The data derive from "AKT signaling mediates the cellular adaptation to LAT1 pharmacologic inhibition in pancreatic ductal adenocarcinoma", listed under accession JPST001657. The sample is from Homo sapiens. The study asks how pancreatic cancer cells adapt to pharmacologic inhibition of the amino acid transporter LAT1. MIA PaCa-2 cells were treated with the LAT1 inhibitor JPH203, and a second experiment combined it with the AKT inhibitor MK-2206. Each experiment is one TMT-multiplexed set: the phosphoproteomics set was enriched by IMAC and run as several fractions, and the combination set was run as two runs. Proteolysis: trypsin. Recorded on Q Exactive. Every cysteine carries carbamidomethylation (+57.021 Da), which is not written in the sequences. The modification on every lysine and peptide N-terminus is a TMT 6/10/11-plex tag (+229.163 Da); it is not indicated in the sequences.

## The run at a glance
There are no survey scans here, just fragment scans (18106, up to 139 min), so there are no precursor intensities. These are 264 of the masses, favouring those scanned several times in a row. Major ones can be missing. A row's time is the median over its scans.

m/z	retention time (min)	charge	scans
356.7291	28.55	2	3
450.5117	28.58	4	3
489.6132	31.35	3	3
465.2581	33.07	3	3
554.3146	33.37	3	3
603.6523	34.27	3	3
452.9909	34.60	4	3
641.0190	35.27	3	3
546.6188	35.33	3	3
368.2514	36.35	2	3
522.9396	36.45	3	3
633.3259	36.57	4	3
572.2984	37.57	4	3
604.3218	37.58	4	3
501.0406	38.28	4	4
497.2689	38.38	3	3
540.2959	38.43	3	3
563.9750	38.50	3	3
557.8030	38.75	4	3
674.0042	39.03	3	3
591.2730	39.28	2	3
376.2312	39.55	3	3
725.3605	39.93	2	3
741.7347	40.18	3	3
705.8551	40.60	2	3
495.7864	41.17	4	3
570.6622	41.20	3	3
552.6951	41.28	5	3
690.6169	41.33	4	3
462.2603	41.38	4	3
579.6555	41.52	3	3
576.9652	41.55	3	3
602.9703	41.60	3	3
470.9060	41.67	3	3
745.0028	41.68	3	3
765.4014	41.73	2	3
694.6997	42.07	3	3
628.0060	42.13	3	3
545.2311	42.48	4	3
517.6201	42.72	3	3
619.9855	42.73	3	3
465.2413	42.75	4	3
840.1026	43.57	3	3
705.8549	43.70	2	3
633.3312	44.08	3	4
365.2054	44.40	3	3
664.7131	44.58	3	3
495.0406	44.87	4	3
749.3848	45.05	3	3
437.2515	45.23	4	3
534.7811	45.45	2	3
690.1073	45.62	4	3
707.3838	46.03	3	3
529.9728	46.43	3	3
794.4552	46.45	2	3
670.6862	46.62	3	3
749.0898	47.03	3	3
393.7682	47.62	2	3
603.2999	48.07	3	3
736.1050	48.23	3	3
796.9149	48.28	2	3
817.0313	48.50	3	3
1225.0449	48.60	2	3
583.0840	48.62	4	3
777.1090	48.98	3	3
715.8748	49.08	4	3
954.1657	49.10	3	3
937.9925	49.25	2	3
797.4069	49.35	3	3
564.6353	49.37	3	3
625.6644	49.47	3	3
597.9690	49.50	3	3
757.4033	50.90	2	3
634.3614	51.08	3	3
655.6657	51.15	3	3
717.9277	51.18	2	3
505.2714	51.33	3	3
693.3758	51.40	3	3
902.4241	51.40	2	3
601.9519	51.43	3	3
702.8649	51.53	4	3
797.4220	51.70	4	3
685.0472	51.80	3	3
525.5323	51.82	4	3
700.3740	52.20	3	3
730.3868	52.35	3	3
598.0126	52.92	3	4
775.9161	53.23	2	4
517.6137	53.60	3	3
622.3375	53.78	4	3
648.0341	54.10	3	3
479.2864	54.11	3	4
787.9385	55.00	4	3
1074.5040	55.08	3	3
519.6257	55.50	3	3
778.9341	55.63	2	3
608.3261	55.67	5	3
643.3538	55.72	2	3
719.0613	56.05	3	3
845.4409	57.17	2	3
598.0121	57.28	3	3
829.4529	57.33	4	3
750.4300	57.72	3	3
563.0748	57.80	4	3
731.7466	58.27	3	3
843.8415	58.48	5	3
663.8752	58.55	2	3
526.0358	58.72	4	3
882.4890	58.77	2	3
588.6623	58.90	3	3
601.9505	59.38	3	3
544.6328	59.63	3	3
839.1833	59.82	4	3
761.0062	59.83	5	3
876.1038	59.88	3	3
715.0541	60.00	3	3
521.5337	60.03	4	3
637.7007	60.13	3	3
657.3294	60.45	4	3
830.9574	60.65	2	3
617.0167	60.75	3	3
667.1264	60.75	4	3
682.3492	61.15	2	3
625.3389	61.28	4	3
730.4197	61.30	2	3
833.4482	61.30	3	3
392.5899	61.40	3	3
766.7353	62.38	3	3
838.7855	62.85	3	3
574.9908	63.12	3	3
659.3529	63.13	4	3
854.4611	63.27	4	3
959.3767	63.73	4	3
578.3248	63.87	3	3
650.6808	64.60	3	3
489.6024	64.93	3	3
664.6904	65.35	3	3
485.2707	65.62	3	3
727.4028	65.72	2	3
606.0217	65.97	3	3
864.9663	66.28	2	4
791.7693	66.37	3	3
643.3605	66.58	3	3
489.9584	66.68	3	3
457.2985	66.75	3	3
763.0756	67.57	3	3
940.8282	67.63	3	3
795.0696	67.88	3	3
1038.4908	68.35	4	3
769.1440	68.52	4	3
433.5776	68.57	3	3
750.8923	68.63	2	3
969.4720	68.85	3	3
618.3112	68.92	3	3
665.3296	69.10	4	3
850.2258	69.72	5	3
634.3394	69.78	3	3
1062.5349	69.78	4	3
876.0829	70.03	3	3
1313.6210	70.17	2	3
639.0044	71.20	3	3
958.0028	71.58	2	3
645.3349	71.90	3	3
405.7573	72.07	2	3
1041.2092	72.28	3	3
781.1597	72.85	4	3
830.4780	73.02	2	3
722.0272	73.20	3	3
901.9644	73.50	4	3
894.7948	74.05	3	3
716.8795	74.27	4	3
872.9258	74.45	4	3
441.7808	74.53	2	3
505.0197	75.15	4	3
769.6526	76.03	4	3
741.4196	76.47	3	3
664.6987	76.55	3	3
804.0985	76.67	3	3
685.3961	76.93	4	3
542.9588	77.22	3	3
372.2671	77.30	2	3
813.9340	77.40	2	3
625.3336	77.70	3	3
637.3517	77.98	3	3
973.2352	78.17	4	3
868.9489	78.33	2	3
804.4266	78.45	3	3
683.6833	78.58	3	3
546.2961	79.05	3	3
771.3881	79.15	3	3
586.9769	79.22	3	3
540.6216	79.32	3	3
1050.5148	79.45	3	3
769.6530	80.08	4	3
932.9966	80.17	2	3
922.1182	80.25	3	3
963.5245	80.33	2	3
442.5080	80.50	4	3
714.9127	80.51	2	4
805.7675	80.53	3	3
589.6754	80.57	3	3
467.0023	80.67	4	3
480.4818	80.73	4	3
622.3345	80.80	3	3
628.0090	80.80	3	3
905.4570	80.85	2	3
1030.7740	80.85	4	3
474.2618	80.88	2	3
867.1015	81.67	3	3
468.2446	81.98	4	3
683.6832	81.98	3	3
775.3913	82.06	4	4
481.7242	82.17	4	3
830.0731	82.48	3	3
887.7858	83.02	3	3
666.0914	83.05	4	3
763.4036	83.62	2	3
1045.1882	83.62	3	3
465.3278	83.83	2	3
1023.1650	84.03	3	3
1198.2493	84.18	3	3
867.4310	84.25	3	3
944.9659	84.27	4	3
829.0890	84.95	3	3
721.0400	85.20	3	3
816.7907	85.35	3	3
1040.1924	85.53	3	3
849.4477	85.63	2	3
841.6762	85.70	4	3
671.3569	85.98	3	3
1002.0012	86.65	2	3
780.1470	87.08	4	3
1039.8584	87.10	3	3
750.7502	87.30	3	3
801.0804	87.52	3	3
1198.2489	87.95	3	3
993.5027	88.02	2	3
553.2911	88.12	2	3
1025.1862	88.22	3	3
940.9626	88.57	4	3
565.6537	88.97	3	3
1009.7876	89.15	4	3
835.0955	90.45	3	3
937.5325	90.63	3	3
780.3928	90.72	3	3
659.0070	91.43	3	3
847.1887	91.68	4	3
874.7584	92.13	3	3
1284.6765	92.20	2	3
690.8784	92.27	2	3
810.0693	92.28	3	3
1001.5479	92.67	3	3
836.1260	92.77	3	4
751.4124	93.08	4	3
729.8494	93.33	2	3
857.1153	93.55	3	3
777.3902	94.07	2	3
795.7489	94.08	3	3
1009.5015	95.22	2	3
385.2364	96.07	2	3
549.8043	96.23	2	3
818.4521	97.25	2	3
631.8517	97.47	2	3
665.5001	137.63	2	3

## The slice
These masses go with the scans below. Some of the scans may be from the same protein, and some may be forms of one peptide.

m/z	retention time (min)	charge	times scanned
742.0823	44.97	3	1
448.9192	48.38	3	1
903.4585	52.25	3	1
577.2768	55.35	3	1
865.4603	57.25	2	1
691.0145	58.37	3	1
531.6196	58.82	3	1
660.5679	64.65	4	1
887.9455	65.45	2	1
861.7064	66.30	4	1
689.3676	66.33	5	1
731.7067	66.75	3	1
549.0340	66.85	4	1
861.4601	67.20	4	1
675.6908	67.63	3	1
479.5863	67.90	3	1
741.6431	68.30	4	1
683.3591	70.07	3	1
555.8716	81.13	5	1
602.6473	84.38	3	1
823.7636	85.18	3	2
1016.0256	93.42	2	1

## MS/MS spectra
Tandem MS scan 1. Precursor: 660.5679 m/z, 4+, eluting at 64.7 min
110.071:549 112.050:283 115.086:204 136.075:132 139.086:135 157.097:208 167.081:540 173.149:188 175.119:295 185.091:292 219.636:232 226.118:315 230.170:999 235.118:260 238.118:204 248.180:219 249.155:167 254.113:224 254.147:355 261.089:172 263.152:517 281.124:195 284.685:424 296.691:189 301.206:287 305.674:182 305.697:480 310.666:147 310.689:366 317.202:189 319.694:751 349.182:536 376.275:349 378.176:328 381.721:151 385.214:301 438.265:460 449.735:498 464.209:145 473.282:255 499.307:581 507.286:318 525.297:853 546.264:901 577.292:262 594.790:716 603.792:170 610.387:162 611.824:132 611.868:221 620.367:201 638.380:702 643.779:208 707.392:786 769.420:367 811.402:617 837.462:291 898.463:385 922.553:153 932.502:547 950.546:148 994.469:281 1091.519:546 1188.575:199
Top candidate: AHSLMELSPSAPPGGS[Phospho]PHLDSSR
Chance of being right: 99%
Close rivals: -
Annotated peaks:
110.071 549 imm H
112.050 283 n/a
115.086 204 n/a
136.075 132 n/a
139.086 135 n/a
157.097 208 internal-SP-CO
167.081 540 internal-SP-H2O
173.149 188 n/a
175.119 295 y1
185.091 292 internal-SP
219.636 232 b2++
226.118 315 n/a
230.170 999 tag ion
235.118 260 internal-PH
238.118 204 n/a
248.180 219 n/a
249.155 167 n/a
254.113 224 n/a
254.147 355 b3-H2O++
261.089 172 internal-ME
263.152 517 b3++
281.124 195 n/a
284.685 424 n/a
296.691 189 n/a
301.206 287 b1
305.674 182 n/a
305.697 480 n/a
310.666 147 n/a
310.689 366 b4-H2O++
317.202 189 n/a
319.694 751 b4++
349.182 536 y3
376.275 349 n/a
378.176 328 n/a
381.721 151 n/a
385.214 301 b5++
438.265 460 b2
449.735 498 b6++
464.209 145 y4
473.282 255 n/a
499.307 581 n/a
507.286 318 b3-H2O
525.297 853 b3
546.264 901 y11-H3PO4++
577.292 262 y5
594.790 716 y12-H3PO4++
603.792 170 n/a
610.387 162 a4
611.824 132 n/a
611.868 221 n/a
620.367 201 b4-H2O
638.380 702 b4
643.779 208 y12++
707.392 786 n/a
769.420 367 b5
811.402 617 y7
837.462 291 n/a
898.463 385 b6
922.553 153 n/a
932.502 547 n/a
950.546 148 n/a
994.469 281 y10-H3PO4
1091.519 546 y11-H3PO4
1188.575 199 y12-H3PO4

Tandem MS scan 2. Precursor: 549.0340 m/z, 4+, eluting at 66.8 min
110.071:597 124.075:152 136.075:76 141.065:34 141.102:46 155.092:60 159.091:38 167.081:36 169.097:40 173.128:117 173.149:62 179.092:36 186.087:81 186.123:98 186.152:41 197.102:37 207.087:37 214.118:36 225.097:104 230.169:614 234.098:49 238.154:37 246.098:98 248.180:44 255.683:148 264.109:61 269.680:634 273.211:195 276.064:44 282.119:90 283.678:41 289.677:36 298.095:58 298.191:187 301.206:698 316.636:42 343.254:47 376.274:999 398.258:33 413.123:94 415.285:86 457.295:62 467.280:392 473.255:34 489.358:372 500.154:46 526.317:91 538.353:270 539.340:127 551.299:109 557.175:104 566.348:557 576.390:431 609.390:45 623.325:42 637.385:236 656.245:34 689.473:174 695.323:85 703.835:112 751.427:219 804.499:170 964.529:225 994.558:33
Top candidate: APS[Phospho]VANVGSHCDLSLK
Chance of being right: 99%
Close rivals: -
Annotated peaks:
110.071 597 imm H
124.075 152 n/a
136.075 76 n/a
141.065 34 n/a
141.102 46 n/a
155.092 60 n/a
159.091 38 n/a
167.081 36 n/a
169.097 40 n/a
173.128 117 n/a
173.149 62 n/a
179.092 36 n/a
186.087 81 internal-AN
186.123 98 internal-NV-CO
186.152 41 n/a
197.102 37 internal-SH-CO
207.087 37 internal-SH-H2O
214.118 36 internal-NV
225.097 104 internal-SH
230.169 614 tag ion
234.098 49 n/a
238.154 37 n/a
246.098 98 n/a
248.180 44 n/a
255.683 148 n/a
264.109 61 internal-GSH-H2O
269.680 634 n/a
273.211 195 a1
276.064 44 internal-CD
282.119 90 internal-GSH
283.678 41 n/a
289.677 36 n/a
298.095 58 internal-HC
298.191 187 n/a
301.206 698 b1
316.636 42 n/a
343.254 47 n/a
376.274 999 y1
398.258 33 b2
413.123 94 internal-HCD
415.285 86 n/a
457.295 62 n/a
467.280 392 b3-H3PO4
473.255 34 n/a
489.358 372 y2
500.154 46 internal-SHCD
526.317 91 n/a
538.353 270 n/a
539.340 127 n/a
551.299 109 y7++
557.175 104 n/a
566.348 557 b4-H3PO4
576.390 431 y3
609.390 45 n/a
623.325 42 y9++
637.385 236 b5-H3PO4
656.245 34 n/a
689.473 174 y4
695.323 85 n/a
703.835 112 b12-H3PO4++
751.427 219 b6-H3PO4
804.499 170 y5
964.529 225 y6
994.558 33 n/a

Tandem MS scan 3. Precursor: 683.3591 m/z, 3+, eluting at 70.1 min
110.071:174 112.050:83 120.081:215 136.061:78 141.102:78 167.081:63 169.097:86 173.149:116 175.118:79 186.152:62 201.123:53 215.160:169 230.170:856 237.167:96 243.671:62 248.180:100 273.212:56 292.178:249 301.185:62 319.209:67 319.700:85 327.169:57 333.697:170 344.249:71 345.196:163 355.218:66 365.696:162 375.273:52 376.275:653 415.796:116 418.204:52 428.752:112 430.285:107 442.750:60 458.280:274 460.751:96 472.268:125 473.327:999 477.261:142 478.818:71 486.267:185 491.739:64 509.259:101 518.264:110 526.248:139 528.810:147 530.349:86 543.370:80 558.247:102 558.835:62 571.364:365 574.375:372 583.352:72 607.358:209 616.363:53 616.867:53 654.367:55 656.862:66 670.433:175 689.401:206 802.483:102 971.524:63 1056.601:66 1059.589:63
Top candidate: RQSM[Oxidation]AFS[Phospho]ILN[Deamidated]TPK
Chance of being right: 25%
Close rivals: -
Annotated peaks:
110.071 174 n/a
112.050 83 n/a
120.081 215 imm F
136.061 78 n/a
141.102 78 n/a
167.081 63 n/a
169.097 86 n/a
173.149 116 n/a
175.118 79 n/a
186.152 62 n/a
201.123 53 n/a
215.160 169 n/a
230.170 856 tag ion
237.167 96 y2++
243.671 62 n/a
248.180 100 n/a
273.212 56 n/a
292.178 249 b3-H2O++
301.185 62 b3++
319.209 67 n/a
319.700 85 n/a
327.169 57 n/a
333.697 170 n/a
344.249 71 n/a
345.196 163 n/a
355.218 66 n/a
365.696 162 b4-H2O++
375.273 52 n/a
376.275 653 y1
415.796 116 n/a
418.204 52 n/a
428.752 112 n/a
430.285 107 n/a
442.750 60 n/a
458.280 274 n/a
460.751 96 n/a
472.268 125 n/a
473.327 999 y2
477.261 142 n/a
478.818 71 n/a
486.267 185 n/a
491.739 64 n/a
509.259 101 n/a
518.264 110 b7-H3PO4++
526.248 139 n/a
528.810 147 n/a
530.349 86 n/a
543.370 80 n/a
558.247 102 b7-H2O++
558.835 62 n/a
571.364 365 n/a
574.375 372 y3
583.352 72 b3-H2O
607.358 209 n/a
616.363 53 n/a
616.867 53 n/a
654.367 55 n/a
656.862 66 n/a
670.433 175 n/a
689.401 206 y4
802.483 102 y5
971.524 63 n/a
1056.601 66 n/a
1059.589 63 n/a

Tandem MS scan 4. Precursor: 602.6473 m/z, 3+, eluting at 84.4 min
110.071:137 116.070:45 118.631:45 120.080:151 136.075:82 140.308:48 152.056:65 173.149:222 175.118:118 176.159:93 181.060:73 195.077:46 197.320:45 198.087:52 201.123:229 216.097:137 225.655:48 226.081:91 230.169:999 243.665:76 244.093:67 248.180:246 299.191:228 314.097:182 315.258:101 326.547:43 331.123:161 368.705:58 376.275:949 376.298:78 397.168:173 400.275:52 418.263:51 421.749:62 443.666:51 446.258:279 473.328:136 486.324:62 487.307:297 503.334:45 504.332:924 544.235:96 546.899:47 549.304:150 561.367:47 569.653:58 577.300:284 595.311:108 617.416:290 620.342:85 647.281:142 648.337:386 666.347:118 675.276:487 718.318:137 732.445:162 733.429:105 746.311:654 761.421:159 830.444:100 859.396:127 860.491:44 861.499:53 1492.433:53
Top candidate: S[Phospho]FMALSQDIQK
Chance of being right: 99%
Close rivals: -
Annotated peaks:
110.071 137 n/a
116.070 45 n/a
118.631 45 n/a
120.080 151 imm F
136.075 82 n/a
140.308 48 n/a
152.056 65 n/a
173.149 222 n/a
175.118 118 n/a
176.159 93 n/a
181.060 73 n/a
195.077 46 n/a
197.320 45 n/a
198.087 52 internal-SQ-H2O
201.123 229 internal-LS
216.097 137 internal-SQ
225.655 48 n/a
226.081 91 n/a
230.169 999 tag ion
243.665 76 n/a
244.093 67 internal-QD
248.180 246 n/a
299.191 228 n/a
314.097 182 n/a
315.258 101 n/a
326.547 43 n/a
331.123 161 internal-SQD
368.705 58 n/a
376.275 949 y1
376.298 78 n/a
397.168 173 b1
400.275 52 n/a
418.263 51 n/a
421.749 62 y5-H2O++
443.666 51 n/a
446.258 279 b2-H3PO4
473.328 136 n/a
486.324 62 y2-H2O
487.307 297 y2-NH3
503.334 45 n/a
504.332 924 y2
544.235 96 b2
546.899 47 n/a
549.304 150 n/a
561.367 47 n/a
569.653 58 n/a
577.300 284 b3-H3PO4
595.311 108 n/a
617.416 290 y3
620.342 85 n/a
647.281 142 a3
648.337 386 b4-H3PO4
666.347 118 n/a
675.276 487 b3
718.318 137 a4
732.445 162 y4
733.429 105 n/a
746.311 654 b4
761.421 159 b5-H3PO4
830.444 100 n/a
859.396 127 b5
860.491 44 n/a
861.499 53 n/a
1492.433 53 n/a

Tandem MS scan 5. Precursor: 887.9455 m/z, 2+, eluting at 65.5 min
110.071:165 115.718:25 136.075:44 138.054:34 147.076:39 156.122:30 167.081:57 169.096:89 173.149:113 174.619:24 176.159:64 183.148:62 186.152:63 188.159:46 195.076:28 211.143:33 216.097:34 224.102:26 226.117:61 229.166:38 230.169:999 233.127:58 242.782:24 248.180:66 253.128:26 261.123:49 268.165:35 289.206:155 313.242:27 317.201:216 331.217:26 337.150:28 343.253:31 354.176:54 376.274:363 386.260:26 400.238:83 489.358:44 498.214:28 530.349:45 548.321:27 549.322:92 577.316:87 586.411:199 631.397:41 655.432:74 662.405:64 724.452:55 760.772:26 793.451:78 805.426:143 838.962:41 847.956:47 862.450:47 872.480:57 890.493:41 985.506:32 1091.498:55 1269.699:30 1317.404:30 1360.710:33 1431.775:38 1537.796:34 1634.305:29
Top candidate: SPYIDGCS[Phospho]PIK
Chance of being right: 99%
Close rivals: -
Annotated peaks:
110.071 165 n/a
115.718 25 n/a
136.075 44 imm Y
138.054 34 n/a
147.076 39 n/a
156.122 30 n/a
167.081 57 n/a
169.096 89 n/a
173.149 113 n/a
174.619 24 n/a
176.159 64 n/a
183.148 62 n/a
186.152 63 n/a
188.159 46 n/a
195.076 28 n/a
211.143 33 n/a
216.097 34 n/a
224.102 26 n/a
226.117 61 n/a
229.166 38 n/a
230.169 999 tag ion
233.127 58 n/a
242.782 24 n/a
248.180 66 n/a
253.128 26 n/a
261.123 49 n/a
268.165 35 n/a
289.206 155 a1
313.242 27 n/a
317.201 216 b1
331.217 26 n/a
337.150 28 n/a
343.253 31 n/a
354.176 54 n/a
376.274 363 y1
386.260 26 a2
400.238 83 n/a
489.358 44 y2
498.214 28 n/a
530.349 45 n/a
548.321 27 n/a
549.322 92 a3
577.316 87 b3
586.411 199 y3
631.397 41 n/a
655.432 74 y4-H3PO4
662.405 64 n/a
724.452 55 n/a
760.772 26 n/a
793.451 78 n/a
805.426 143 b5
838.962 41 p-H3PO4++
847.956 47 n/a
862.450 47 b6
872.480 57 y6-H3PO4
890.493 41 n/a
985.506 32 n/a
1091.498 55 b8-H3PO4
1269.699 30 n/a
1317.404 30 n/a
1360.710 33 y10-H3PO4
1431.775 38 n/a
1537.796 34 n/a
1634.305 29 n/a

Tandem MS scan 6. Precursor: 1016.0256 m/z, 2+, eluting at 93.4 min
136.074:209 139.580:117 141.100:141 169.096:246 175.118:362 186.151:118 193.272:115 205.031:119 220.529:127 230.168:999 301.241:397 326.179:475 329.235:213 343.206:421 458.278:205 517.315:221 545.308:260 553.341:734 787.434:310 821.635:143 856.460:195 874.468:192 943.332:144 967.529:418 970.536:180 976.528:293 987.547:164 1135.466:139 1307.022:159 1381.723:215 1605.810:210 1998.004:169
Top candidate: VESLESLYFT[Phospho]PIPAR
Chance of being right: 95%
Close rivals: -
Annotated peaks:
136.074 209 imm Y
139.580 117 n/a
141.100 141 internal-PA-CO
169.096 246 internal-PA
175.118 362 y1
186.151 118 n/a
193.272 115 n/a
205.031 119 n/a
220.529 127 n/a
230.168 999 tag ion
301.241 397 a1
326.179 475 y3-NH3
329.235 213 b1
343.206 421 y3
458.278 205 b2
517.315 221 a3
545.308 260 b3
553.341 734 y5
787.434 310 b5
821.635 143 n/a
856.460 195 b6-H2O
874.468 192 b6
943.332 144 n/a
967.529 418 n/a
970.536 180 n/a
976.528 293 n/a
987.547 164 b7
1135.466 139 n/a
1307.022 159 n/a
1381.723 215 n/a
1605.810 210 n/a
1998.004 169 n/a

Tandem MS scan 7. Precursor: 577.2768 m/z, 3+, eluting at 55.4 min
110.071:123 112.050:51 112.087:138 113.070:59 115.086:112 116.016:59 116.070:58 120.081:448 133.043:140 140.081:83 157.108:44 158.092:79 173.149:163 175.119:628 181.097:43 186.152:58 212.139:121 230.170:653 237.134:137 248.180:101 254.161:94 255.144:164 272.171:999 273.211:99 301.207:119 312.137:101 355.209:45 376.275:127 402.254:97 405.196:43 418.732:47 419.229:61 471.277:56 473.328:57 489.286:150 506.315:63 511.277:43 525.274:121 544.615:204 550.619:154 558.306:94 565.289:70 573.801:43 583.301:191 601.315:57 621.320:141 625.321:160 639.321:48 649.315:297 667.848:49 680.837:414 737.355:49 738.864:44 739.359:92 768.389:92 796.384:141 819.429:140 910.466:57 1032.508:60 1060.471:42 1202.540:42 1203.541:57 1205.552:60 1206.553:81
Top candidate: ATSCFPRPMT[Phospho]PR
Chance of being right: 99%
Close rivals: -
Annotated peaks:
110.071 123 n/a
112.050 51 n/a
112.087 138 imm R-NH3
113.070 59 n/a
115.086 112 n/a
116.016 59 n/a
116.070 58 n/a
120.081 448 imm F
133.043 140 imm C(cam)
140.081 83 n/a
157.108 44 y1-H2O
158.092 79 y1-NH3
173.149 163 n/a
175.119 628 y1
181.097 43 n/a
186.152 58 n/a
212.139 121 n/a
230.170 653 tag ion
237.134 137 n/a
248.180 101 n/a
254.161 94 y2-H2O
255.144 164 y2-NH3
272.171 999 y2
273.211 99 a1
301.207 119 b1
312.137 101 n/a
355.209 45 y3-H3PO4
376.275 127 n/a
402.254 97 b2
405.196 43 n/a
418.732 47 y7-H3PO4++
419.229 61 n/a
471.277 56 b3-H2O
473.328 57 n/a
489.286 150 b3
506.315 63 n/a
511.277 43 n/a
525.274 121 b7++
544.615 204 p-H3PO4+++
550.619 154 n/a
558.306 94 n/a
565.289 70 b8-NH3++
573.801 43 b8++
583.301 191 y5-H3PO4
601.315 57 n/a
621.320 141 a4
625.321 160 n/a
639.321 48 b9++
649.315 297 b4
667.848 49 n/a
680.837 414 b10-H3PO4++
737.355 49 n/a
738.864 44 n/a
739.359 92 n/a
768.389 92 a5
796.384 141 b5
819.429 140 n/a
910.466 57 n/a
1032.508 60 b7-NH3
1060.471 42 n/a
1202.540 42 n/a
1203.541 57 n/a
1205.552 60 n/a
1206.553 81 n/a

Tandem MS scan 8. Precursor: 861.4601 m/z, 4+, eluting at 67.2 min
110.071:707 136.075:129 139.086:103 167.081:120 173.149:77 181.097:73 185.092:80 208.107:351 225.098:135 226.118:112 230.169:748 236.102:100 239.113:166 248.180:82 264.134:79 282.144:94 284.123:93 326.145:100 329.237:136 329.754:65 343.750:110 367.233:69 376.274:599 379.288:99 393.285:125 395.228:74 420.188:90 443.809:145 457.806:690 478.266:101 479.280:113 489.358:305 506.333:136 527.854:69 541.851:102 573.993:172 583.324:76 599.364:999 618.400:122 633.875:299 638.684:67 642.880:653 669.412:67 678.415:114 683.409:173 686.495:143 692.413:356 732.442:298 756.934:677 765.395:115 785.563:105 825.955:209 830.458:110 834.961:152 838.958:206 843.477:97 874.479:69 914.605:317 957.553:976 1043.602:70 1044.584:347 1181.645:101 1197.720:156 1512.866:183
Top candidate: VKVEPADSVESS[Phospho]PPSITHSPQNELK
Chance of being right: 90%
Close rivals: VKVEPADSVES[Phospho]SPPSITHSPQNELK [5%]
Positional isomers that this scan does not fully resolve.
Annotated peaks (first sequence):
110.071 707 imm H
136.075 129 n/a
139.086 103 n/a
167.081 120 internal-PS-H2O
173.149 77 n/a
181.097 73 n/a
185.092 80 internal-PS
208.107 351 n/a
225.098 135 internal-HS
226.118 112 internal-PQ
230.169 748 tag ion
236.102 100 n/a
239.113 166 internal-TH
248.180 82 n/a
264.134 79 internal-PPS-H2O
282.144 94 internal-PPS
284.123 93 internal-PAD
326.145 100 internal-THS
329.237 136 b1
329.754 65 n/a
343.750 110 b2++
367.233 69 n/a
376.274 599 y1
379.288 99 n/a
393.285 125 b3++
395.228 74 internal-PPSI
420.188 90 n/a
443.809 145 n/a
457.806 690 b4++
478.266 101 n/a
479.280 113 y6++
489.358 305 y2
506.333 136 b5++
527.854 69 n/a
541.851 102 b6++
573.993 172 n/a
583.324 76 n/a
599.364 999 b7++
618.400 122 y3
633.875 299 b8-H2O++
638.684 67 n/a
642.880 653 b8++
669.412 67 n/a
678.415 114 n/a
683.409 173 b9-H2O++
686.495 143 b2
692.413 356 b9++
732.442 298 y4
756.934 677 b10++
765.395 115 n/a
785.563 105 b3
825.955 209 n/a
830.458 110 n/a
834.961 152 b12-H3PO4++
838.958 206 y13++
843.477 97 y5-NH3
874.479 69 n/a
914.605 317 b4
957.553 976 y6
1043.602 70 n/a
1044.584 347 y7
1181.645 101 y8
1197.720 156 b7
1512.866 183 b10

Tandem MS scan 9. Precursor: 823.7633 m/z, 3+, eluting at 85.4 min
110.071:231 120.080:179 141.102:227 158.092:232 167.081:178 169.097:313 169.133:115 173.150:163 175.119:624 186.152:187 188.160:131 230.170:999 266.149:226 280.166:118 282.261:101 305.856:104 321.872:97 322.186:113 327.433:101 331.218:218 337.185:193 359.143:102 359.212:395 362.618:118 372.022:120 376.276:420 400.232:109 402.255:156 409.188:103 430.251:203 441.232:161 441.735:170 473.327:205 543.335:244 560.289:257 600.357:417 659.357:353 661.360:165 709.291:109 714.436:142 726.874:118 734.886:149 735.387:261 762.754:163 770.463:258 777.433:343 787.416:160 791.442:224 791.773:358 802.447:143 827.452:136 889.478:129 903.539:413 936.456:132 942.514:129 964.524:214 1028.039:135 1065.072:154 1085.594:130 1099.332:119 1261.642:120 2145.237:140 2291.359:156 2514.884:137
Top candidate: unassigned

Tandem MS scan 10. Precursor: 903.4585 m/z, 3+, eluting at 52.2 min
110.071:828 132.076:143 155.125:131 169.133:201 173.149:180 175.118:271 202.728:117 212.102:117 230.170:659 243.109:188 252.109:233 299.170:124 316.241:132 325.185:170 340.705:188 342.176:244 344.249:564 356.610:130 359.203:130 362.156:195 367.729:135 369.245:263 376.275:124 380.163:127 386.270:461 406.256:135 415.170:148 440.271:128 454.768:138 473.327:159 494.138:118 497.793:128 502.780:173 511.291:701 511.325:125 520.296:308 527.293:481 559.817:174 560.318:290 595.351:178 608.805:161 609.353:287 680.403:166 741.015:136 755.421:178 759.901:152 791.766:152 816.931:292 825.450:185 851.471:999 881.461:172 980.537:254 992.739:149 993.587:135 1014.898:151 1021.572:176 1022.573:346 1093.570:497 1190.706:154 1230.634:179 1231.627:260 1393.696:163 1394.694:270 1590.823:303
Top candidate: RPAGS[Phospho]VQNPVYHNQPLNPAPSR
Chance of being right: 99%
Close rivals: -
Annotated peaks:
110.071 828 imm H
132.076 143 n/a
155.125 131 n/a
169.133 201 n/a
173.149 180 n/a
175.118 271 y1
202.728 117 n/a
212.102 117 n/a
230.170 659 tag ion
243.109 188 n/a
252.109 233 n/a
299.170 124 n/a
316.241 132 n/a
325.185 170 internal-PLN
340.705 188 b5-H3PO4++
342.176 244 y3-NH3
344.249 564 n/a
356.610 130 n/a
359.203 130 y3
362.156 195 n/a
367.729 135 n/a
369.245 263 n/a
376.275 124 n/a
380.163 127 n/a
386.270 461 b1
406.256 135 n/a
415.170 148 internal-YHN
440.271 128 n/a
454.768 138 n/a
473.327 159 n/a
494.138 118 n/a
497.793 128 n/a
502.780 173 n/a
511.291 701 b8-H3PO4++
511.325 125 n/a
520.296 308 n/a
527.293 481 y5
559.817 174 b9-H3PO4++
560.318 290 n/a
595.351 178 n/a
608.805 161 b9++
609.353 287 b10-H3PO4++
680.403 166 b5-H3PO4
741.015 136 n/a
755.421 178 n/a
759.901 152 n/a
791.766 152 n/a
816.931 292 n/a
825.450 185 n/a
851.471 999 y8
881.461 172 n/a
980.537 254 n/a
992.739 149 n/a
993.587 135 n/a
1014.898 151 n/a
1021.572 176 b8-H3PO4
1022.573 346 n/a
1093.570 497 y10
1190.706 154 n/a
1230.634 179 y11
1231.627 260 y11 isotope
1393.696 163 y12
1394.694 270 y12 isotope
1590.823 303 n/a

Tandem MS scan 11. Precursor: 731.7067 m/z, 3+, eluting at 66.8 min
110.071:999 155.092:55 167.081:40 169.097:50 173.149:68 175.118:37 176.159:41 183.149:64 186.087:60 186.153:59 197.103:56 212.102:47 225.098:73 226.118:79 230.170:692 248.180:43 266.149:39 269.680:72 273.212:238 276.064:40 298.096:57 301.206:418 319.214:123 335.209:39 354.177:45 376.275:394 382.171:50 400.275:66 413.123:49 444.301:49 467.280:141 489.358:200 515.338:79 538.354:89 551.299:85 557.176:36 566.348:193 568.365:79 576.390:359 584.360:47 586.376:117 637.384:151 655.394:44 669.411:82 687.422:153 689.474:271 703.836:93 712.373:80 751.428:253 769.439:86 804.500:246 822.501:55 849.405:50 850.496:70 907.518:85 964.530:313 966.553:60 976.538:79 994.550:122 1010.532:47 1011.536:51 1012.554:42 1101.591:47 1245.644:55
The same neutral mass as scan 2, at another charge and at about the same time. Recurring here: that scan's b1, y1, y2, y3, y4, y5, y6 and y7++.
Top candidate: APS[Phospho]VANVGSHCDLSLK
Chance of being right: 99%
Close rivals: -
Annotated peaks:
110.071 999 imm H
155.092 55 n/a
167.081 40 n/a
169.097 50 n/a
173.149 68 n/a
175.118 37 n/a
176.159 41 n/a
183.149 64 n/a
186.087 60 internal-AN
186.153 59 n/a
197.103 56 internal-SH-CO
212.102 47 n/a
225.098 73 internal-SH
226.118 79 n/a
230.170 692 tag ion
248.180 43 n/a
266.149 39 n/a
269.680 72 n/a
273.212 238 a1
276.064 40 internal-CD
298.096 57 internal-HC
301.206 418 b1
319.214 123 n/a
335.209 39 n/a
354.177 45 n/a
376.275 394 y1
382.171 50 n/a
400.275 66 n/a
413.123 49 internal-HCD
444.301 49 n/a
467.280 141 b3-H3PO4
489.358 200 y2
515.338 79 n/a
538.354 89 n/a
551.299 85 y7++
557.176 36 n/a
566.348 193 b4-H3PO4
568.365 79 n/a
576.390 359 y3
584.360 47 n/a
586.376 117 n/a
637.384 151 b5-H3PO4
655.394 44 n/a
669.411 82 n/a
687.422 153 n/a
689.474 271 y4
703.836 93 b12-H3PO4++
712.373 80 n/a
751.428 253 b6-H3PO4
769.439 86 n/a
804.500 246 y5
822.501 55 n/a
849.405 50 b6
850.496 70 b7-H3PO4
907.518 85 b8-H3PO4
964.530 313 y6
966.553 60 n/a
976.538 79 n/a
994.550 122 b9-H3PO4
1010.532 47 n/a
1011.536 51 n/a
1012.554 42 n/a
1101.591 47 y7
1245.644 55 y9

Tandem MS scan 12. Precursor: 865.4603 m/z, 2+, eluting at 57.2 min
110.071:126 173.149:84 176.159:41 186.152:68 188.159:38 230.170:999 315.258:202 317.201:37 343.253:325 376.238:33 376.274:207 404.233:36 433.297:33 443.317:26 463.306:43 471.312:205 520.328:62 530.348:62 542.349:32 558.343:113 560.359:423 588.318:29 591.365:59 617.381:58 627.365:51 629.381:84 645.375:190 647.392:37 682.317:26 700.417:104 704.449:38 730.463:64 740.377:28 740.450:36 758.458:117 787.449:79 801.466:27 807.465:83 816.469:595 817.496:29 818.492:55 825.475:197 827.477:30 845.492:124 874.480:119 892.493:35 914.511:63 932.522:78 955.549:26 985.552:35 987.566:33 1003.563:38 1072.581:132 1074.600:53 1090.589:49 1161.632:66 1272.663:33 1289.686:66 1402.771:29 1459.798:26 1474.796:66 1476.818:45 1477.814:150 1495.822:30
Top candidate: IQSSLSSAS[Phospho]PSK
Chance of being right: 99%
Close rivals: -
Annotated peaks:
110.071 126 n/a
173.149 84 n/a
176.159 41 n/a
186.152 68 n/a
188.159 38 n/a
230.170 999 tag ion
315.258 202 a1
317.201 37 n/a
343.253 325 b1
376.238 33 n/a
376.274 207 y1
404.233 36 n/a
433.297 33 n/a
443.317 26 a2
463.306 43 y2
471.312 205 b2
520.328 62 n/a
530.348 62 a3
542.349 32 y3-H2O
558.343 113 b3
560.359 423 y3
588.318 29 n/a
591.365 59 n/a
617.381 58 a4
627.365 51 b4-H2O
629.381 84 y4-H3PO4
645.375 190 b4
647.392 37 n/a
682.317 26 n/a
700.417 104 y5-H3PO4
704.449 38 n/a
730.463 64 a5
740.377 28 n/a
740.450 36 b5-H2O
758.458 117 b5
787.449 79 y6-H3PO4
801.466 27 n/a
807.465 83 n/a
816.469 595 p-H3PO4++
817.496 29 a6
818.492 55 n/a
825.475 197 n/a
827.477 30 b6-H2O
845.492 124 b6
874.480 119 y7-H3PO4
892.493 35 n/a
914.511 63 b7-H2O
932.522 78 b7
955.549 26 n/a
985.552 35 b8-H2O
987.566 33 y8-H3PO4
1003.563 38 b8
1072.581 132 b9-H3PO4
1074.600 53 y9-H3PO4
1090.589 49 n/a
1161.632 66 y10-H3PO4
1272.663 33 n/a
1289.686 66 y11-H3PO4
1402.771 29 n/a
1459.798 26 n/a
1474.796 66 n/a
1476.818 45 n/a
1477.814 150 n/a
1495.822 30 n/a

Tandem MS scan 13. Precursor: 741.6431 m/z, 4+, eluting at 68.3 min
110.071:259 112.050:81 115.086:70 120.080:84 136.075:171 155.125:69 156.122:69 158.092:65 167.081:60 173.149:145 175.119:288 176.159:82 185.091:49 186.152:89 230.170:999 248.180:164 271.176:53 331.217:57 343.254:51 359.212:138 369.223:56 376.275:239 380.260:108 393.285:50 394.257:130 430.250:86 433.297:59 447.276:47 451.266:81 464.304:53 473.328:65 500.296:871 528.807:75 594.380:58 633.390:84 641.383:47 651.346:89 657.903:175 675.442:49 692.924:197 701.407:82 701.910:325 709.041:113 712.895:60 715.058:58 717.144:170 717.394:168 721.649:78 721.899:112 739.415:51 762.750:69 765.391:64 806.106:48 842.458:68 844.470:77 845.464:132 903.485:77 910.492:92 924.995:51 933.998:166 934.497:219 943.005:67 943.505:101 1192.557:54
Top candidate: EAKPN[Deamidated]GIFKGS[Phospho]TAENAEYLR
Chance of being right: 90%
Close rivals: -
Annotated peaks:
110.071 259 n/a
112.050 81 n/a
115.086 70 n/a
120.080 84 imm F
136.075 171 imm Y
155.125 69 n/a
156.122 69 n/a
158.092 65 y1-NH3
167.081 60 n/a
173.149 145 n/a
175.119 288 y1
176.159 82 n/a
185.091 49 n/a
186.152 89 n/a
230.170 999 tag ion
248.180 164 n/a
271.176 53 y2-NH3
331.217 57 a1
343.254 51 n/a
359.212 138 b1
369.223 56 n/a
376.275 239 n/a
380.260 108 n/a
393.285 50 n/a
394.257 130 b3++
430.250 86 b2
433.297 59 n/a
447.276 47 n/a
451.266 81 y3
464.304 53 n/a
473.328 65 n/a
500.296 871 b5++
528.807 75 b6++
594.380 58 n/a
633.390 84 n/a
641.383 47 internal-AKPN[Deamidated]
651.346 89 y5
657.903 175 n/a
675.442 49 internal-GIFK
692.924 197 n/a
701.407 82 n/a
701.910 325 n/a
709.041 113 n/a
712.895 60 n/a
715.058 58 n/a
717.144 170 p-H3PO4++++
717.394 168 p-H3PO4++++ isotope
721.649 78 n/a
721.899 112 n/a
739.415 51 n/a
762.750 69 n/a
765.391 64 y6
806.106 48 n/a
842.458 68 n/a
844.470 77 n/a
845.464 132 n/a
903.485 77 n/a
910.492 92 n/a
924.995 51 n/a
933.998 166 y15-H3PO4++
934.497 219 y15-H3PO4++ isotope
943.005 67 n/a
943.505 101 n/a
1192.557 54 y11-H3PO4

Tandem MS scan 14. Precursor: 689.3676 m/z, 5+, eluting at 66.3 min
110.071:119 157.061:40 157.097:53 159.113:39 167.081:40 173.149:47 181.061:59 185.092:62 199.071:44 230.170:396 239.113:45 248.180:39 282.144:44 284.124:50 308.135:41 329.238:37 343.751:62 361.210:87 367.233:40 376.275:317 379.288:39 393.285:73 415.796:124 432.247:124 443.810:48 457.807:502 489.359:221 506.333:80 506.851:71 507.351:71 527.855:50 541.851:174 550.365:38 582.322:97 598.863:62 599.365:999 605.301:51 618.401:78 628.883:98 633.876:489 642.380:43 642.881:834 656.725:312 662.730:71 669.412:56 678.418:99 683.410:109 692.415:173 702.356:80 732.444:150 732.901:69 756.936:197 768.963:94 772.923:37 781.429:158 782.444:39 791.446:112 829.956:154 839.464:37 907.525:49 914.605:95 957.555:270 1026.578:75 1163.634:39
Same neutral mass as scan 8, in a different charge state. A modification may sit on another residue here, which would move the fragments between the two sites. Recurring here: scan 8's b8++, b9++, b10++, y1, y2, y3, y4 and y6.
Top candidate: VKVEPADSVESSPPSITHS[Phospho]PQNELK
Chance of being right: 99%
Close rivals: -
Annotated peaks:
110.071 119 imm H
157.061 40 n/a
157.097 53 internal-SP-CO
159.113 39 n/a
167.081 40 internal-SP-H2O
173.149 47 n/a
181.061 59 n/a
185.092 62 internal-SP
199.071 44 n/a
230.170 396 tag ion
239.113 45 internal-TH
248.180 39 n/a
282.144 44 internal-SPP
284.124 50 internal-PAD
308.135 41 n/a
329.238 37 b1
343.751 62 b2++
361.210 87 n/a
367.233 40 n/a
376.275 317 y1
379.288 39 n/a
393.285 73 b3++
415.796 124 n/a
432.247 124 n/a
443.810 48 n/a
457.807 502 b4++
489.359 221 y2
506.333 80 b5++
506.851 71 n/a
507.351 71 n/a
527.855 50 n/a
541.851 174 b6++
550.365 38 n/a
582.322 97 y8-H3PO4++
598.863 62 n/a
599.365 999 b7++
605.301 51 n/a
618.401 78 y3
628.883 98 n/a
633.876 489 b8-H2O++
642.380 43 n/a
642.881 834 b8++
656.725 312 n/a
662.730 71 n/a
669.412 56 n/a
678.418 99 n/a
683.410 109 b9-H2O++
692.415 173 b9++
702.356 80 n/a
732.444 150 y4
732.901 69 y11-H3PO4++
756.936 197 b10++
768.963 94 n/a
772.923 37 n/a
781.429 158 y12-H3PO4++
782.444 39 n/a
791.446 112 b11-H2O++
829.956 154 y13-H3PO4++
839.464 37 n/a
907.525 49 n/a
914.605 95 b4
957.555 270 y6
1026.578 75 y7-H3PO4
1163.634 39 y8-H3PO4

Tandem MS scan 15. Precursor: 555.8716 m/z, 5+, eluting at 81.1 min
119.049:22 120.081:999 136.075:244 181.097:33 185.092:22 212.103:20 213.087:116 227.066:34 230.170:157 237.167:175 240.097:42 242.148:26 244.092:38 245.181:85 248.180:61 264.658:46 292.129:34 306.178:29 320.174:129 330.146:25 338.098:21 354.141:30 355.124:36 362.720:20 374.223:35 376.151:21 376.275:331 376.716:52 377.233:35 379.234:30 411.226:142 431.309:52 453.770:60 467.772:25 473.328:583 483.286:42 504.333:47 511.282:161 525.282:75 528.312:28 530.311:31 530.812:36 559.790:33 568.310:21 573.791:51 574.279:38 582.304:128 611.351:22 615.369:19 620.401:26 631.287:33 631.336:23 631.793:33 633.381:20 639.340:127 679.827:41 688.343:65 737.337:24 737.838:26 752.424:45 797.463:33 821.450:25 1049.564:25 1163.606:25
Top candidate: GSHQIS[Phospho]LDNPDYQQDFFPK with an M+1 precursor
Chance of being right: 95%
Close rivals: -
Annotated peaks:
119.049 22 n/a
120.081 999 imm F
136.075 244 imm Y
181.097 33 n/a
185.092 22 internal-PD-CO
212.103 20 internal-NP
213.087 116 internal-PD
227.066 34 n/a
230.170 157 tag ion
237.167 175 y2++
240.097 42 n/a
242.148 26 internal-QI
244.092 38 internal-QD
245.181 85 n/a
248.180 61 n/a
264.658 46 n/a
292.129 34 internal-YQ
306.178 29 n/a
320.174 129 b4++
330.146 25 n/a
338.098 21 n/a
354.141 30 n/a
355.124 36 n/a
362.720 20 n/a
374.223 35 b2
376.151 21 internal-PDY
376.275 331 y1
376.716 52 b5++
377.233 35 n/a
379.234 30 n/a
411.226 142 b6-H3PO4++
431.309 52 n/a
453.770 60 n/a
467.772 25 b7-H3PO4++
473.328 583 y2
483.286 42 a3
504.333 47 n/a
511.282 161 b3
525.282 75 b8-H3PO4++
528.312 28 n/a
530.311 31 n/a
530.812 36 n/a
559.790 33 n/a
568.310 21 n/a
573.791 51 n/a
574.279 38 n/a
582.304 128 b9-H3PO4++
611.351 22 n/a
615.369 19 n/a
620.401 26 y3
631.287 33 b9++
631.336 23 n/a
631.793 33 b9++ isotope
633.381 20 n/a
639.340 127 b4
679.827 41 n/a
688.343 65 b11-H3PO4++
737.337 24 b11++
737.838 26 b11++ isotope
752.424 45 b5
797.463 33 n/a
821.450 25 b6-H3PO4
1049.564 25 b8-H3PO4
1163.606 25 b9-H3PO4

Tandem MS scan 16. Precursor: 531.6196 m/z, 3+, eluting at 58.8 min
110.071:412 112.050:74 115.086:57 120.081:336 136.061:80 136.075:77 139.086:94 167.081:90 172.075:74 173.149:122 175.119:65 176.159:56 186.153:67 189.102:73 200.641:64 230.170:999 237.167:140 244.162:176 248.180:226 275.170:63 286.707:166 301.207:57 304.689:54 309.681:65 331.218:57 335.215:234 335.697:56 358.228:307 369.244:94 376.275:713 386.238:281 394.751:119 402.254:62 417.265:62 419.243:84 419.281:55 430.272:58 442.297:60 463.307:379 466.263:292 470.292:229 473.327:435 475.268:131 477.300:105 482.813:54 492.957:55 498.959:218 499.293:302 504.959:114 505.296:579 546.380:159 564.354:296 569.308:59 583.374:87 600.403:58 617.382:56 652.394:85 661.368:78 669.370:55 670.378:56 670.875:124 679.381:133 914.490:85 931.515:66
Top candidate: RTLS[Phospho]FDTSK
Chance of being right: 99%
Close rivals: -
Annotated peaks:
110.071 412 n/a
112.050 74 n/a
115.086 57 n/a
120.081 336 imm F
136.061 80 n/a
136.075 77 n/a
139.086 94 n/a
167.081 90 n/a
172.075 74 n/a
173.149 122 n/a
175.119 65 n/a
176.159 56 n/a
186.153 67 n/a
189.102 73 n/a
200.641 64 n/a
230.170 999 tag ion
237.167 140 n/a
244.162 176 b2++
248.180 226 n/a
275.170 63 n/a
286.707 166 n/a
301.207 57 n/a
304.689 54 n/a
309.681 65 n/a
331.218 57 n/a
335.215 234 b4-H3PO4++
335.697 56 n/a
358.228 307 n/a
369.244 94 n/a
376.275 713 y1
386.238 281 n/a
394.751 119 n/a
402.254 62 n/a
417.265 62 n/a
419.243 84 n/a
419.281 55 n/a
430.272 58 n/a
442.297 60 n/a
463.307 379 y2
466.263 292 b6-H3PO4++
470.292 229 b2-NH3
473.327 435 n/a
475.268 131 n/a
477.300 105 n/a
482.813 54 n/a
492.957 55 n/a
498.959 218 p-H3PO4+++
499.293 302 p-H3PO4+++ isotope
504.959 114 n/a
505.296 579 n/a
546.380 159 n/a
564.354 296 y3
569.308 59 n/a
583.374 87 b3-NH3
600.403 58 b3
617.382 56 n/a
652.394 85 n/a
661.368 78 y4-H2O
669.370 55 n/a
670.378 56 n/a
670.875 124 n/a
679.381 133 y4
914.490 85 n/a
931.515 66 b6-H3PO4

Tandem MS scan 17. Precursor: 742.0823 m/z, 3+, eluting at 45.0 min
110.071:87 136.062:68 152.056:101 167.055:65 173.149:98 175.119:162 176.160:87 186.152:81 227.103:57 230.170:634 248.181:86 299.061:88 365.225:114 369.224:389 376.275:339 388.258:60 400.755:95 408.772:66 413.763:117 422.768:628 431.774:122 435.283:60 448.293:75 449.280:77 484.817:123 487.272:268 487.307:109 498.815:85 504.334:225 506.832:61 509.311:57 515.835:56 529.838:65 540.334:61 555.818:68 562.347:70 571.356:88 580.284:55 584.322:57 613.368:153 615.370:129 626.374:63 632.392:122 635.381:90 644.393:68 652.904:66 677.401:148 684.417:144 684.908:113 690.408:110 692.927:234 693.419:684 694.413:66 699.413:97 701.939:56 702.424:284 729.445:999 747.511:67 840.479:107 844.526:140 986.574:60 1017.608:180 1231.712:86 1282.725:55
Top candidate: SKTS[Phospho]PVTQQPQQK
Chance of being right: 85%
Close rivals: SKTSPVT[Phospho]QQPQQK [10%]
Positional isomers that this scan does not fully resolve.
Annotated peaks (first sequence):
110.071 87 n/a
136.062 68 n/a
152.056 101 n/a
167.055 65 n/a
173.149 98 n/a
175.119 162 n/a
176.160 87 n/a
186.152 81 n/a
227.103 57 n/a
230.170 634 tag ion
248.181 86 n/a
299.061 88 n/a
365.225 114 y4++
369.224 389 n/a
376.275 339 y1
388.258 60 b3++
400.755 95 n/a
408.772 66 n/a
413.763 117 n/a
422.768 628 b4-H3PO4++
431.774 122 n/a
435.283 60 n/a
448.293 75 n/a
449.280 77 n/a
484.817 123 n/a
487.272 268 n/a
487.307 109 y2-NH3
498.815 85 n/a
504.334 225 y2
506.832 61 n/a
509.311 57 n/a
515.835 56 n/a
529.838 65 n/a
540.334 61 n/a
555.818 68 n/a
562.347 70 n/a
571.356 88 b7-H3PO4++
580.284 55 n/a
584.322 57 n/a
613.368 153 n/a
615.370 129 y3-NH3
626.374 63 n/a
632.392 122 y3
635.381 90 b8-H3PO4++
644.393 68 n/a
652.904 66 n/a
677.401 148 n/a
684.417 144 n/a
684.908 113 n/a
690.408 110 n/a
692.927 234 n/a
693.419 684 n/a
694.413 66 n/a
699.413 97 b9-H3PO4++
701.939 56 n/a
702.424 284 n/a
729.445 999 y4
747.511 67 a3
840.479 107 y5-NH3
844.526 140 b4-H3PO4
986.574 60 n/a
1017.608 180 n/a
1231.712 86 n/a
1282.725 55 y9

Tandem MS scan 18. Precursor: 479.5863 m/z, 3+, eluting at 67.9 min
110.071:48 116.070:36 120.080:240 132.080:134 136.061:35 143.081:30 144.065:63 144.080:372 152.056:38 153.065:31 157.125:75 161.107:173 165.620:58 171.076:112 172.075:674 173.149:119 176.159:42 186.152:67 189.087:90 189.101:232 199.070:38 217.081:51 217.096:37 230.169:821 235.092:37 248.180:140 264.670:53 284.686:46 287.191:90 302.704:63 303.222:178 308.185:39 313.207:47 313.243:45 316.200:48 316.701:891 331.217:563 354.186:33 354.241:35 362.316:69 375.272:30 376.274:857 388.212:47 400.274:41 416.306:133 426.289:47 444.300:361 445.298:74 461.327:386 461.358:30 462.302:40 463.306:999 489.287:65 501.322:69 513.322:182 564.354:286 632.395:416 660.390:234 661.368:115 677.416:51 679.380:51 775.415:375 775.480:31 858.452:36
Compared with scan 16, this peptide measures about 156.10 Da lighter. Recurring here: scan 16's y1, y2, y3 and y4. Shifted by that mass: scan 16's b3 to 444.30 (b2 here).
Top candidate: TLS[Phospho]FDTSK
Chance of being right: 99%
Close rivals: -
Annotated peaks:
110.071 48 n/a
116.070 36 n/a
120.080 240 imm F
132.080 134 n/a
136.061 35 n/a
143.081 30 n/a
144.065 63 n/a
144.080 372 n/a
152.056 38 n/a
153.065 31 n/a
157.125 75 n/a
161.107 173 n/a
165.620 58 n/a
171.076 112 internal-TS-H2O
172.075 674 n/a
173.149 119 n/a
176.159 42 n/a
186.152 67 n/a
189.087 90 internal-TS
189.101 232 n/a
199.070 38 internal-DT-H2O
217.081 51 internal-DT
217.096 37 n/a
230.169 821 tag ion
235.092 37 n/a
248.180 140 n/a
264.670 53 n/a
284.686 46 n/a
287.191 90 n/a
302.704 63 n/a
303.222 178 a1
308.185 39 n/a
313.207 47 n/a
313.243 45 n/a
316.200 48 n/a
316.701 891 n/a
331.217 563 b1
354.186 33 n/a
354.241 35 n/a
362.316 69 n/a
375.272 30 n/a
376.274 857 y1
388.212 47 n/a
400.274 41 n/a
416.306 133 a2
426.289 47 b2-H2O
444.300 361 b2
445.298 74 y2-H2O
461.327 386 n/a
461.358 30 n/a
462.302 40 n/a
463.306 999 y2
489.287 65 n/a
501.322 69 n/a
513.322 182 b3-H3PO4
564.354 286 y3
632.395 416 n/a
660.390 234 b4-H3PO4
661.368 115 y4-H2O
677.416 51 n/a
679.380 51 y4
775.415 375 b5-H3PO4
775.480 31 n/a
858.452 36 n/a

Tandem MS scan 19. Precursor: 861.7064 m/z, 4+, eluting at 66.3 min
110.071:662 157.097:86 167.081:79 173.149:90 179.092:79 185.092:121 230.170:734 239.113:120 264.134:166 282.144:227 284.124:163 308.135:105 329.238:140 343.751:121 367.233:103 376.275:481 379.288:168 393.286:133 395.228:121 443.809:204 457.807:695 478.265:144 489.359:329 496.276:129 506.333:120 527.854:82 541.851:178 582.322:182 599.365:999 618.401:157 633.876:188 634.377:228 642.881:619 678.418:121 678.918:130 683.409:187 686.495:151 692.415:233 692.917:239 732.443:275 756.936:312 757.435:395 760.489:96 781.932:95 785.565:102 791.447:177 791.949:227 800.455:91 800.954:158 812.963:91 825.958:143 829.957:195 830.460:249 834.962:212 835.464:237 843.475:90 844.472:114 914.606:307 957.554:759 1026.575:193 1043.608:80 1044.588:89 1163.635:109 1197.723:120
Top candidate: VKVEPADSVESSPPSITHS[Phospho]PQNELK with an M+1 precursor
Chance of being right: 90%
Close rivals: -
Annotated peaks:
110.071 662 imm H
157.097 86 internal-SP-CO
167.081 79 internal-SP-H2O
173.149 90 n/a
179.092 79 n/a
185.092 121 internal-SP
230.170 734 tag ion
239.113 120 internal-TH
264.134 166 internal-SPP-H2O
282.144 227 internal-SPP
284.124 163 internal-PAD
308.135 105 n/a
329.238 140 b1
343.751 121 b2++
367.233 103 n/a
376.275 481 y1
379.288 168 n/a
393.286 133 b3++
395.228 121 internal-PPSI
443.809 204 n/a
457.807 695 b4++
478.265 144 n/a
489.359 329 y2
496.276 129 internal-PPSIT
506.333 120 b5++
527.854 82 n/a
541.851 178 b6++
582.322 182 y8-H3PO4++
599.365 999 b7++
618.401 157 y3
633.876 188 b8-H2O++
634.377 228 b8-H2O++ isotope
642.881 619 b8++
678.418 121 n/a
678.918 130 n/a
683.409 187 b9-H2O++
686.495 151 b2
692.415 233 b9++
692.917 239 b9++ isotope
732.443 275 y4
756.936 312 b10++
757.435 395 b10++ isotope
760.489 96 n/a
781.932 95 n/a
785.565 102 b3
791.447 177 b11-H2O++
791.949 227 b11-H2O++ isotope
800.455 91 b11++
800.954 158 b11++ isotope
812.963 91 n/a
825.958 143 n/a
829.957 195 y13-H3PO4++
830.460 249 y13-H3PO4++ isotope
834.962 212 b12-H2O++
835.464 237 b12-H2O++ isotope
843.475 90 y5-NH3
844.472 114 y5-NH3 isotope
914.606 307 b4
957.554 759 y6
1026.575 193 y7-H3PO4
1043.608 80 n/a
1044.588 89 n/a
1163.635 109 y8-H3PO4
1197.723 120 b7

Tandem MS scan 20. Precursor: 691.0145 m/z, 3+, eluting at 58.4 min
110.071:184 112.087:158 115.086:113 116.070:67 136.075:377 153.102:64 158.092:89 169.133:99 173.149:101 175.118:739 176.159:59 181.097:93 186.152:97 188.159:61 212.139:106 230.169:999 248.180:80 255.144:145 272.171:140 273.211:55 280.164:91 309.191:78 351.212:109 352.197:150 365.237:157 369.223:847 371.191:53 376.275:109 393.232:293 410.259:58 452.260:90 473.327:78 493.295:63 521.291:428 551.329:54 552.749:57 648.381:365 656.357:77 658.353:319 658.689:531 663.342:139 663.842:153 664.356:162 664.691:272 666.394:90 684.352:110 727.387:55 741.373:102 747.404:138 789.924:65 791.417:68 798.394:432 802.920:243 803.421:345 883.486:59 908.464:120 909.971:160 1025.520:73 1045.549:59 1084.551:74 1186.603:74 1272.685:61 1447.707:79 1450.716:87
Top candidate: YQYGGLNSGRPVT[Phospho]PPR
Chance of being right: 99%
Close rivals: -
Annotated peaks:
110.071 184 n/a
112.087 158 imm R-NH3
115.086 113 n/a
116.070 67 n/a
136.075 377 imm Y
153.102 64 n/a
158.092 89 y1-NH3
169.133 99 n/a
173.149 101 n/a
175.118 739 y1
176.159 59 n/a
181.097 93 n/a
186.152 97 n/a
188.159 61 n/a
212.139 106 n/a
230.169 999 tag ion
248.180 80 n/a
255.144 145 y2-NH3
272.171 140 y2
273.211 55 n/a
280.164 91 n/a
309.191 78 n/a
351.212 109 y3-H2O
352.197 150 y3-NH3
365.237 157 a1
369.223 847 y3
371.191 53 n/a
376.275 109 n/a
393.232 293 b1
410.259 58 n/a
452.260 90 y4-H3PO4
473.327 78 n/a
493.295 63 a2
521.291 428 b2
551.329 54 y5-H3PO4
552.749 57 n/a
648.381 365 y6-H3PO4
656.357 77 a3
658.353 319 p-H3PO4+++
658.689 531 p-H3PO4+++ isotope
663.342 139 b10++
663.842 153 b10++ isotope
664.356 162 n/a
664.691 272 n/a
666.394 90 n/a
684.352 110 b3
727.387 55 n/a
741.373 102 b4
747.404 138 n/a
789.924 65 n/a
791.417 68 n/a
798.394 432 b5
802.920 243 b13-H3PO4++
803.421 345 b13-H3PO4++ isotope
883.486 59 n/a
908.464 120 n/a
909.971 160 n/a
1025.520 73 b7
1045.549 59 n/a
1084.551 74 n/a
1186.603 74 n/a
1272.685 61 n/a
1447.707 79 n/a
1450.716 87 n/a

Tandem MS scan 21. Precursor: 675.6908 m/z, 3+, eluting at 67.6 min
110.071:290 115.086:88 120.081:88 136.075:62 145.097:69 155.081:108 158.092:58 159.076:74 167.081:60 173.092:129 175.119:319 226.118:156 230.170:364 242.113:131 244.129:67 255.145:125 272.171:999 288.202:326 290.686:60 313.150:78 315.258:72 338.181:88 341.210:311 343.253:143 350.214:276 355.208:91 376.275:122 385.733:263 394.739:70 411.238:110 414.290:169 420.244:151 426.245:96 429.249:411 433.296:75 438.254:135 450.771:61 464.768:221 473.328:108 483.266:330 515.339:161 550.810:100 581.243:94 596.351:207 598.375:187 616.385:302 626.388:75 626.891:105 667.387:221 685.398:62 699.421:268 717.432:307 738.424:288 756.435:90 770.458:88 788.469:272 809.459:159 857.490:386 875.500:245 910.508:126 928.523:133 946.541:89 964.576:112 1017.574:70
Top candidate: IATTTASAATAAAIGAT[Phospho]PR
Chance of being right: 99%
Close rivals: -
Annotated peaks:
110.071 290 n/a
115.086 88 n/a
120.081 88 n/a
136.075 62 n/a
145.097 69 internal-AT-CO
155.081 108 internal-AT-H2O
158.092 58 y1-NH3
159.076 74 internal-AS
167.081 60 n/a
173.092 129 internal-AT
175.119 319 y1
226.118 156 internal-AAT-H2O
230.170 364 tag ion
242.113 131 n/a
244.129 67 internal-AAT
255.145 125 y2-NH3
272.171 999 y2
288.202 326 n/a
290.686 60 n/a
313.150 78 n/a
315.258 72 a1
338.181 88 n/a
341.210 311 n/a
343.253 143 b1
350.214 276 n/a
355.208 91 y3-H3PO4
376.275 122 n/a
385.733 263 n/a
394.739 70 n/a
411.238 110 n/a
414.290 169 b2
420.244 151 n/a
426.245 96 y4-H3PO4
429.249 411 n/a
433.296 75 n/a
438.254 135 n/a
450.771 61 n/a
464.768 221 n/a
473.328 108 n/a
483.266 330 y5-H3PO4
515.339 161 b3
550.810 100 n/a
581.243 94 y5
596.351 207 y6-H3PO4
598.375 187 b4-H2O
616.385 302 b4
626.388 75 n/a
626.891 105 n/a
667.387 221 y7-H3PO4
685.398 62 n/a
699.421 268 b5-H2O
717.432 307 b5
738.424 288 y8-H3PO4
756.435 90 n/a
770.458 88 b6-H2O
788.469 272 b6
809.459 159 y9-H3PO4
857.490 386 b7-H2O
875.500 245 b7
910.508 126 y10-H3PO4
928.523 133 b8-H2O
946.541 89 b8
964.576 112 n/a
1017.574 70 b9

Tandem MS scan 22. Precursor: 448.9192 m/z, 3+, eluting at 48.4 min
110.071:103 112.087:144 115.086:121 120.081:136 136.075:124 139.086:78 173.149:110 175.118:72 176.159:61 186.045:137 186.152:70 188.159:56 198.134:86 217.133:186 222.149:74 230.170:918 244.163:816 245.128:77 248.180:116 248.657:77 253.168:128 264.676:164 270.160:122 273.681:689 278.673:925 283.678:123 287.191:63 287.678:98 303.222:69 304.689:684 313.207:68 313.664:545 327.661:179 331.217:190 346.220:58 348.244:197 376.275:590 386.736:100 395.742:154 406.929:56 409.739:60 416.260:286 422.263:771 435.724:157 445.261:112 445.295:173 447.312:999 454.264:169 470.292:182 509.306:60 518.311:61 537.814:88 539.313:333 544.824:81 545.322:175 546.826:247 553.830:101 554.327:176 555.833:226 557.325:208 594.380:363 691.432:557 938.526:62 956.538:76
Top candidate: TRS[Phospho]PFAK
Chance of being right: 99%
Close rivals: -
Annotated peaks:
110.071 103 n/a
112.087 144 imm R-NH3
115.086 121 n/a
120.081 136 imm F
136.075 124 n/a
139.086 78 n/a
173.149 110 n/a
175.118 72 n/a
176.159 61 n/a
186.045 137 n/a
186.152 70 n/a
188.159 56 n/a
198.134 86 n/a
217.133 186 n/a
222.149 74 n/a
230.170 918 tag ion
244.163 816 b2++
245.128 77 n/a
248.180 116 n/a
248.657 77 n/a
253.168 128 n/a
264.676 164 n/a
270.160 122 n/a
273.681 689 n/a
278.673 925 b3-H3PO4++
283.678 123 n/a
287.191 63 n/a
287.678 98 n/a
303.222 69 a1
304.689 684 n/a
313.207 68 n/a
313.664 545 n/a
327.661 179 b3++
331.217 190 b1
346.220 58 y4++
348.244 197 n/a
376.275 590 y1
386.736 100 n/a
395.742 154 n/a
406.929 56 n/a
409.739 60 n/a
416.260 286 p-H3PO4+++
422.263 771 n/a
435.724 157 n/a
445.261 112 n/a
445.295 173 n/a
447.312 999 y2
454.264 169 n/a
470.292 182 b2-NH3
509.306 60 n/a
518.311 61 n/a
537.814 88 n/a
539.313 333 n/a
544.824 81 n/a
545.322 175 n/a
546.826 247 n/a
553.830 101 n/a
554.327 176 n/a
555.833 226 n/a
557.325 208 n/a
594.380 363 y3
691.432 557 y4
938.526 62 n/a
956.538 76 n/a

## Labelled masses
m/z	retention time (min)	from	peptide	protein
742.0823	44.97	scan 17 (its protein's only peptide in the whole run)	SKTS[Phospho]PVTQQPQQK (site uncertain)	EXD2 (rests on one peptide)
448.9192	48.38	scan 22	TRS[Phospho]PFAK	RAB11FIP2
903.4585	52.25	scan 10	RPAGS[Phospho]VQNPVYHNQPLNPAPSR	EGFR
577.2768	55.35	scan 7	ATSCFPRPMT[Phospho]PR	NUMA1
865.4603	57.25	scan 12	IQSSLSSAS[Phospho]PSK	OBI1
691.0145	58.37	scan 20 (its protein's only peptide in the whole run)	YQYGGLNSGRPVT[Phospho]PPR	PPP1CB (rests on one peptide)
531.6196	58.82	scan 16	RTLS[Phospho]FDTSK	RAB11FIP2
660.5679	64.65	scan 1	AHSLMELSPSAPPGGS[Phospho]PHLDSSR	STIM1
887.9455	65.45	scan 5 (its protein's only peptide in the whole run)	SPYIDGCS[Phospho]PIK	BORA (rests on one peptide)
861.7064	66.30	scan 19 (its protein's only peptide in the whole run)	VKVEPADSVESSPPSITHS[Phospho]PQNELK with an M+1 precursor	ZNF800 (rests on one peptide)
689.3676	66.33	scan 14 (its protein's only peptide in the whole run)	VKVEPADSVESSPPSITHS[Phospho]PQNELK	ZNF800 (rests on one peptide)
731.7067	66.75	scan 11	APS[Phospho]VANVGSHCDLSLK	FLNA
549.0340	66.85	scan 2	APS[Phospho]VANVGSHCDLSLK	FLNA
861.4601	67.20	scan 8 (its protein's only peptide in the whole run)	VKVEPADSVESS[Phospho]PPSITHSPQNELK (site uncertain)	ZNF800 (rests on one peptide)
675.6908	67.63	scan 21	IATTTASAATAAAIGAT[Phospho]PR	NUMA1
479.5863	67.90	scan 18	TLS[Phospho]FDTSK	RAB11FIP2
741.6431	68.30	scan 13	EAKPN[Deamidated]GIFKGS[Phospho]TAENAEYLR	EGFR
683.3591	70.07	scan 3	RQSM[Oxidation]AFS[Phospho]ILN[Deamidated]TPK (only a guess)	NUMA1, if the peptide is right
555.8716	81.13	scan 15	GSHQIS[Phospho]LDNPDYQQDFFPK with an M+1 precursor	EGFR
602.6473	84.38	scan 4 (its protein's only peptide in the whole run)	S[Phospho]FMALSQDIQK	CAPRIN1 (rests on one peptide)
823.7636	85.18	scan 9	unknown	-
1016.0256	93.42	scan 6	VESLESLYFT[Phospho]PIPAR	NUMA1

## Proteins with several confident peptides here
- Scans 6, 7 and 21: 3 peptides of Nuclear mitotic apparatus protein 1 (NUMA1, Q14980). These scans cover residues 1767-1781, 2006-2017 and 2090-2108 of its 2115 residues. Scan 3 may belong here too.
- Scans 10, 13 and 15: 3 peptides of Epidermal growth factor receptor (EGFR, P00533). These scans cover residues 1100-1121 and 1161-1199 of its 1210 residues.
- Scans 16, 18 and 22: 3 peptides of Rab11 family-interacting protein 2 (RAB11FIP2, Q7L804). These scans cover residues 160-166 and 274-282 of its 512 residues.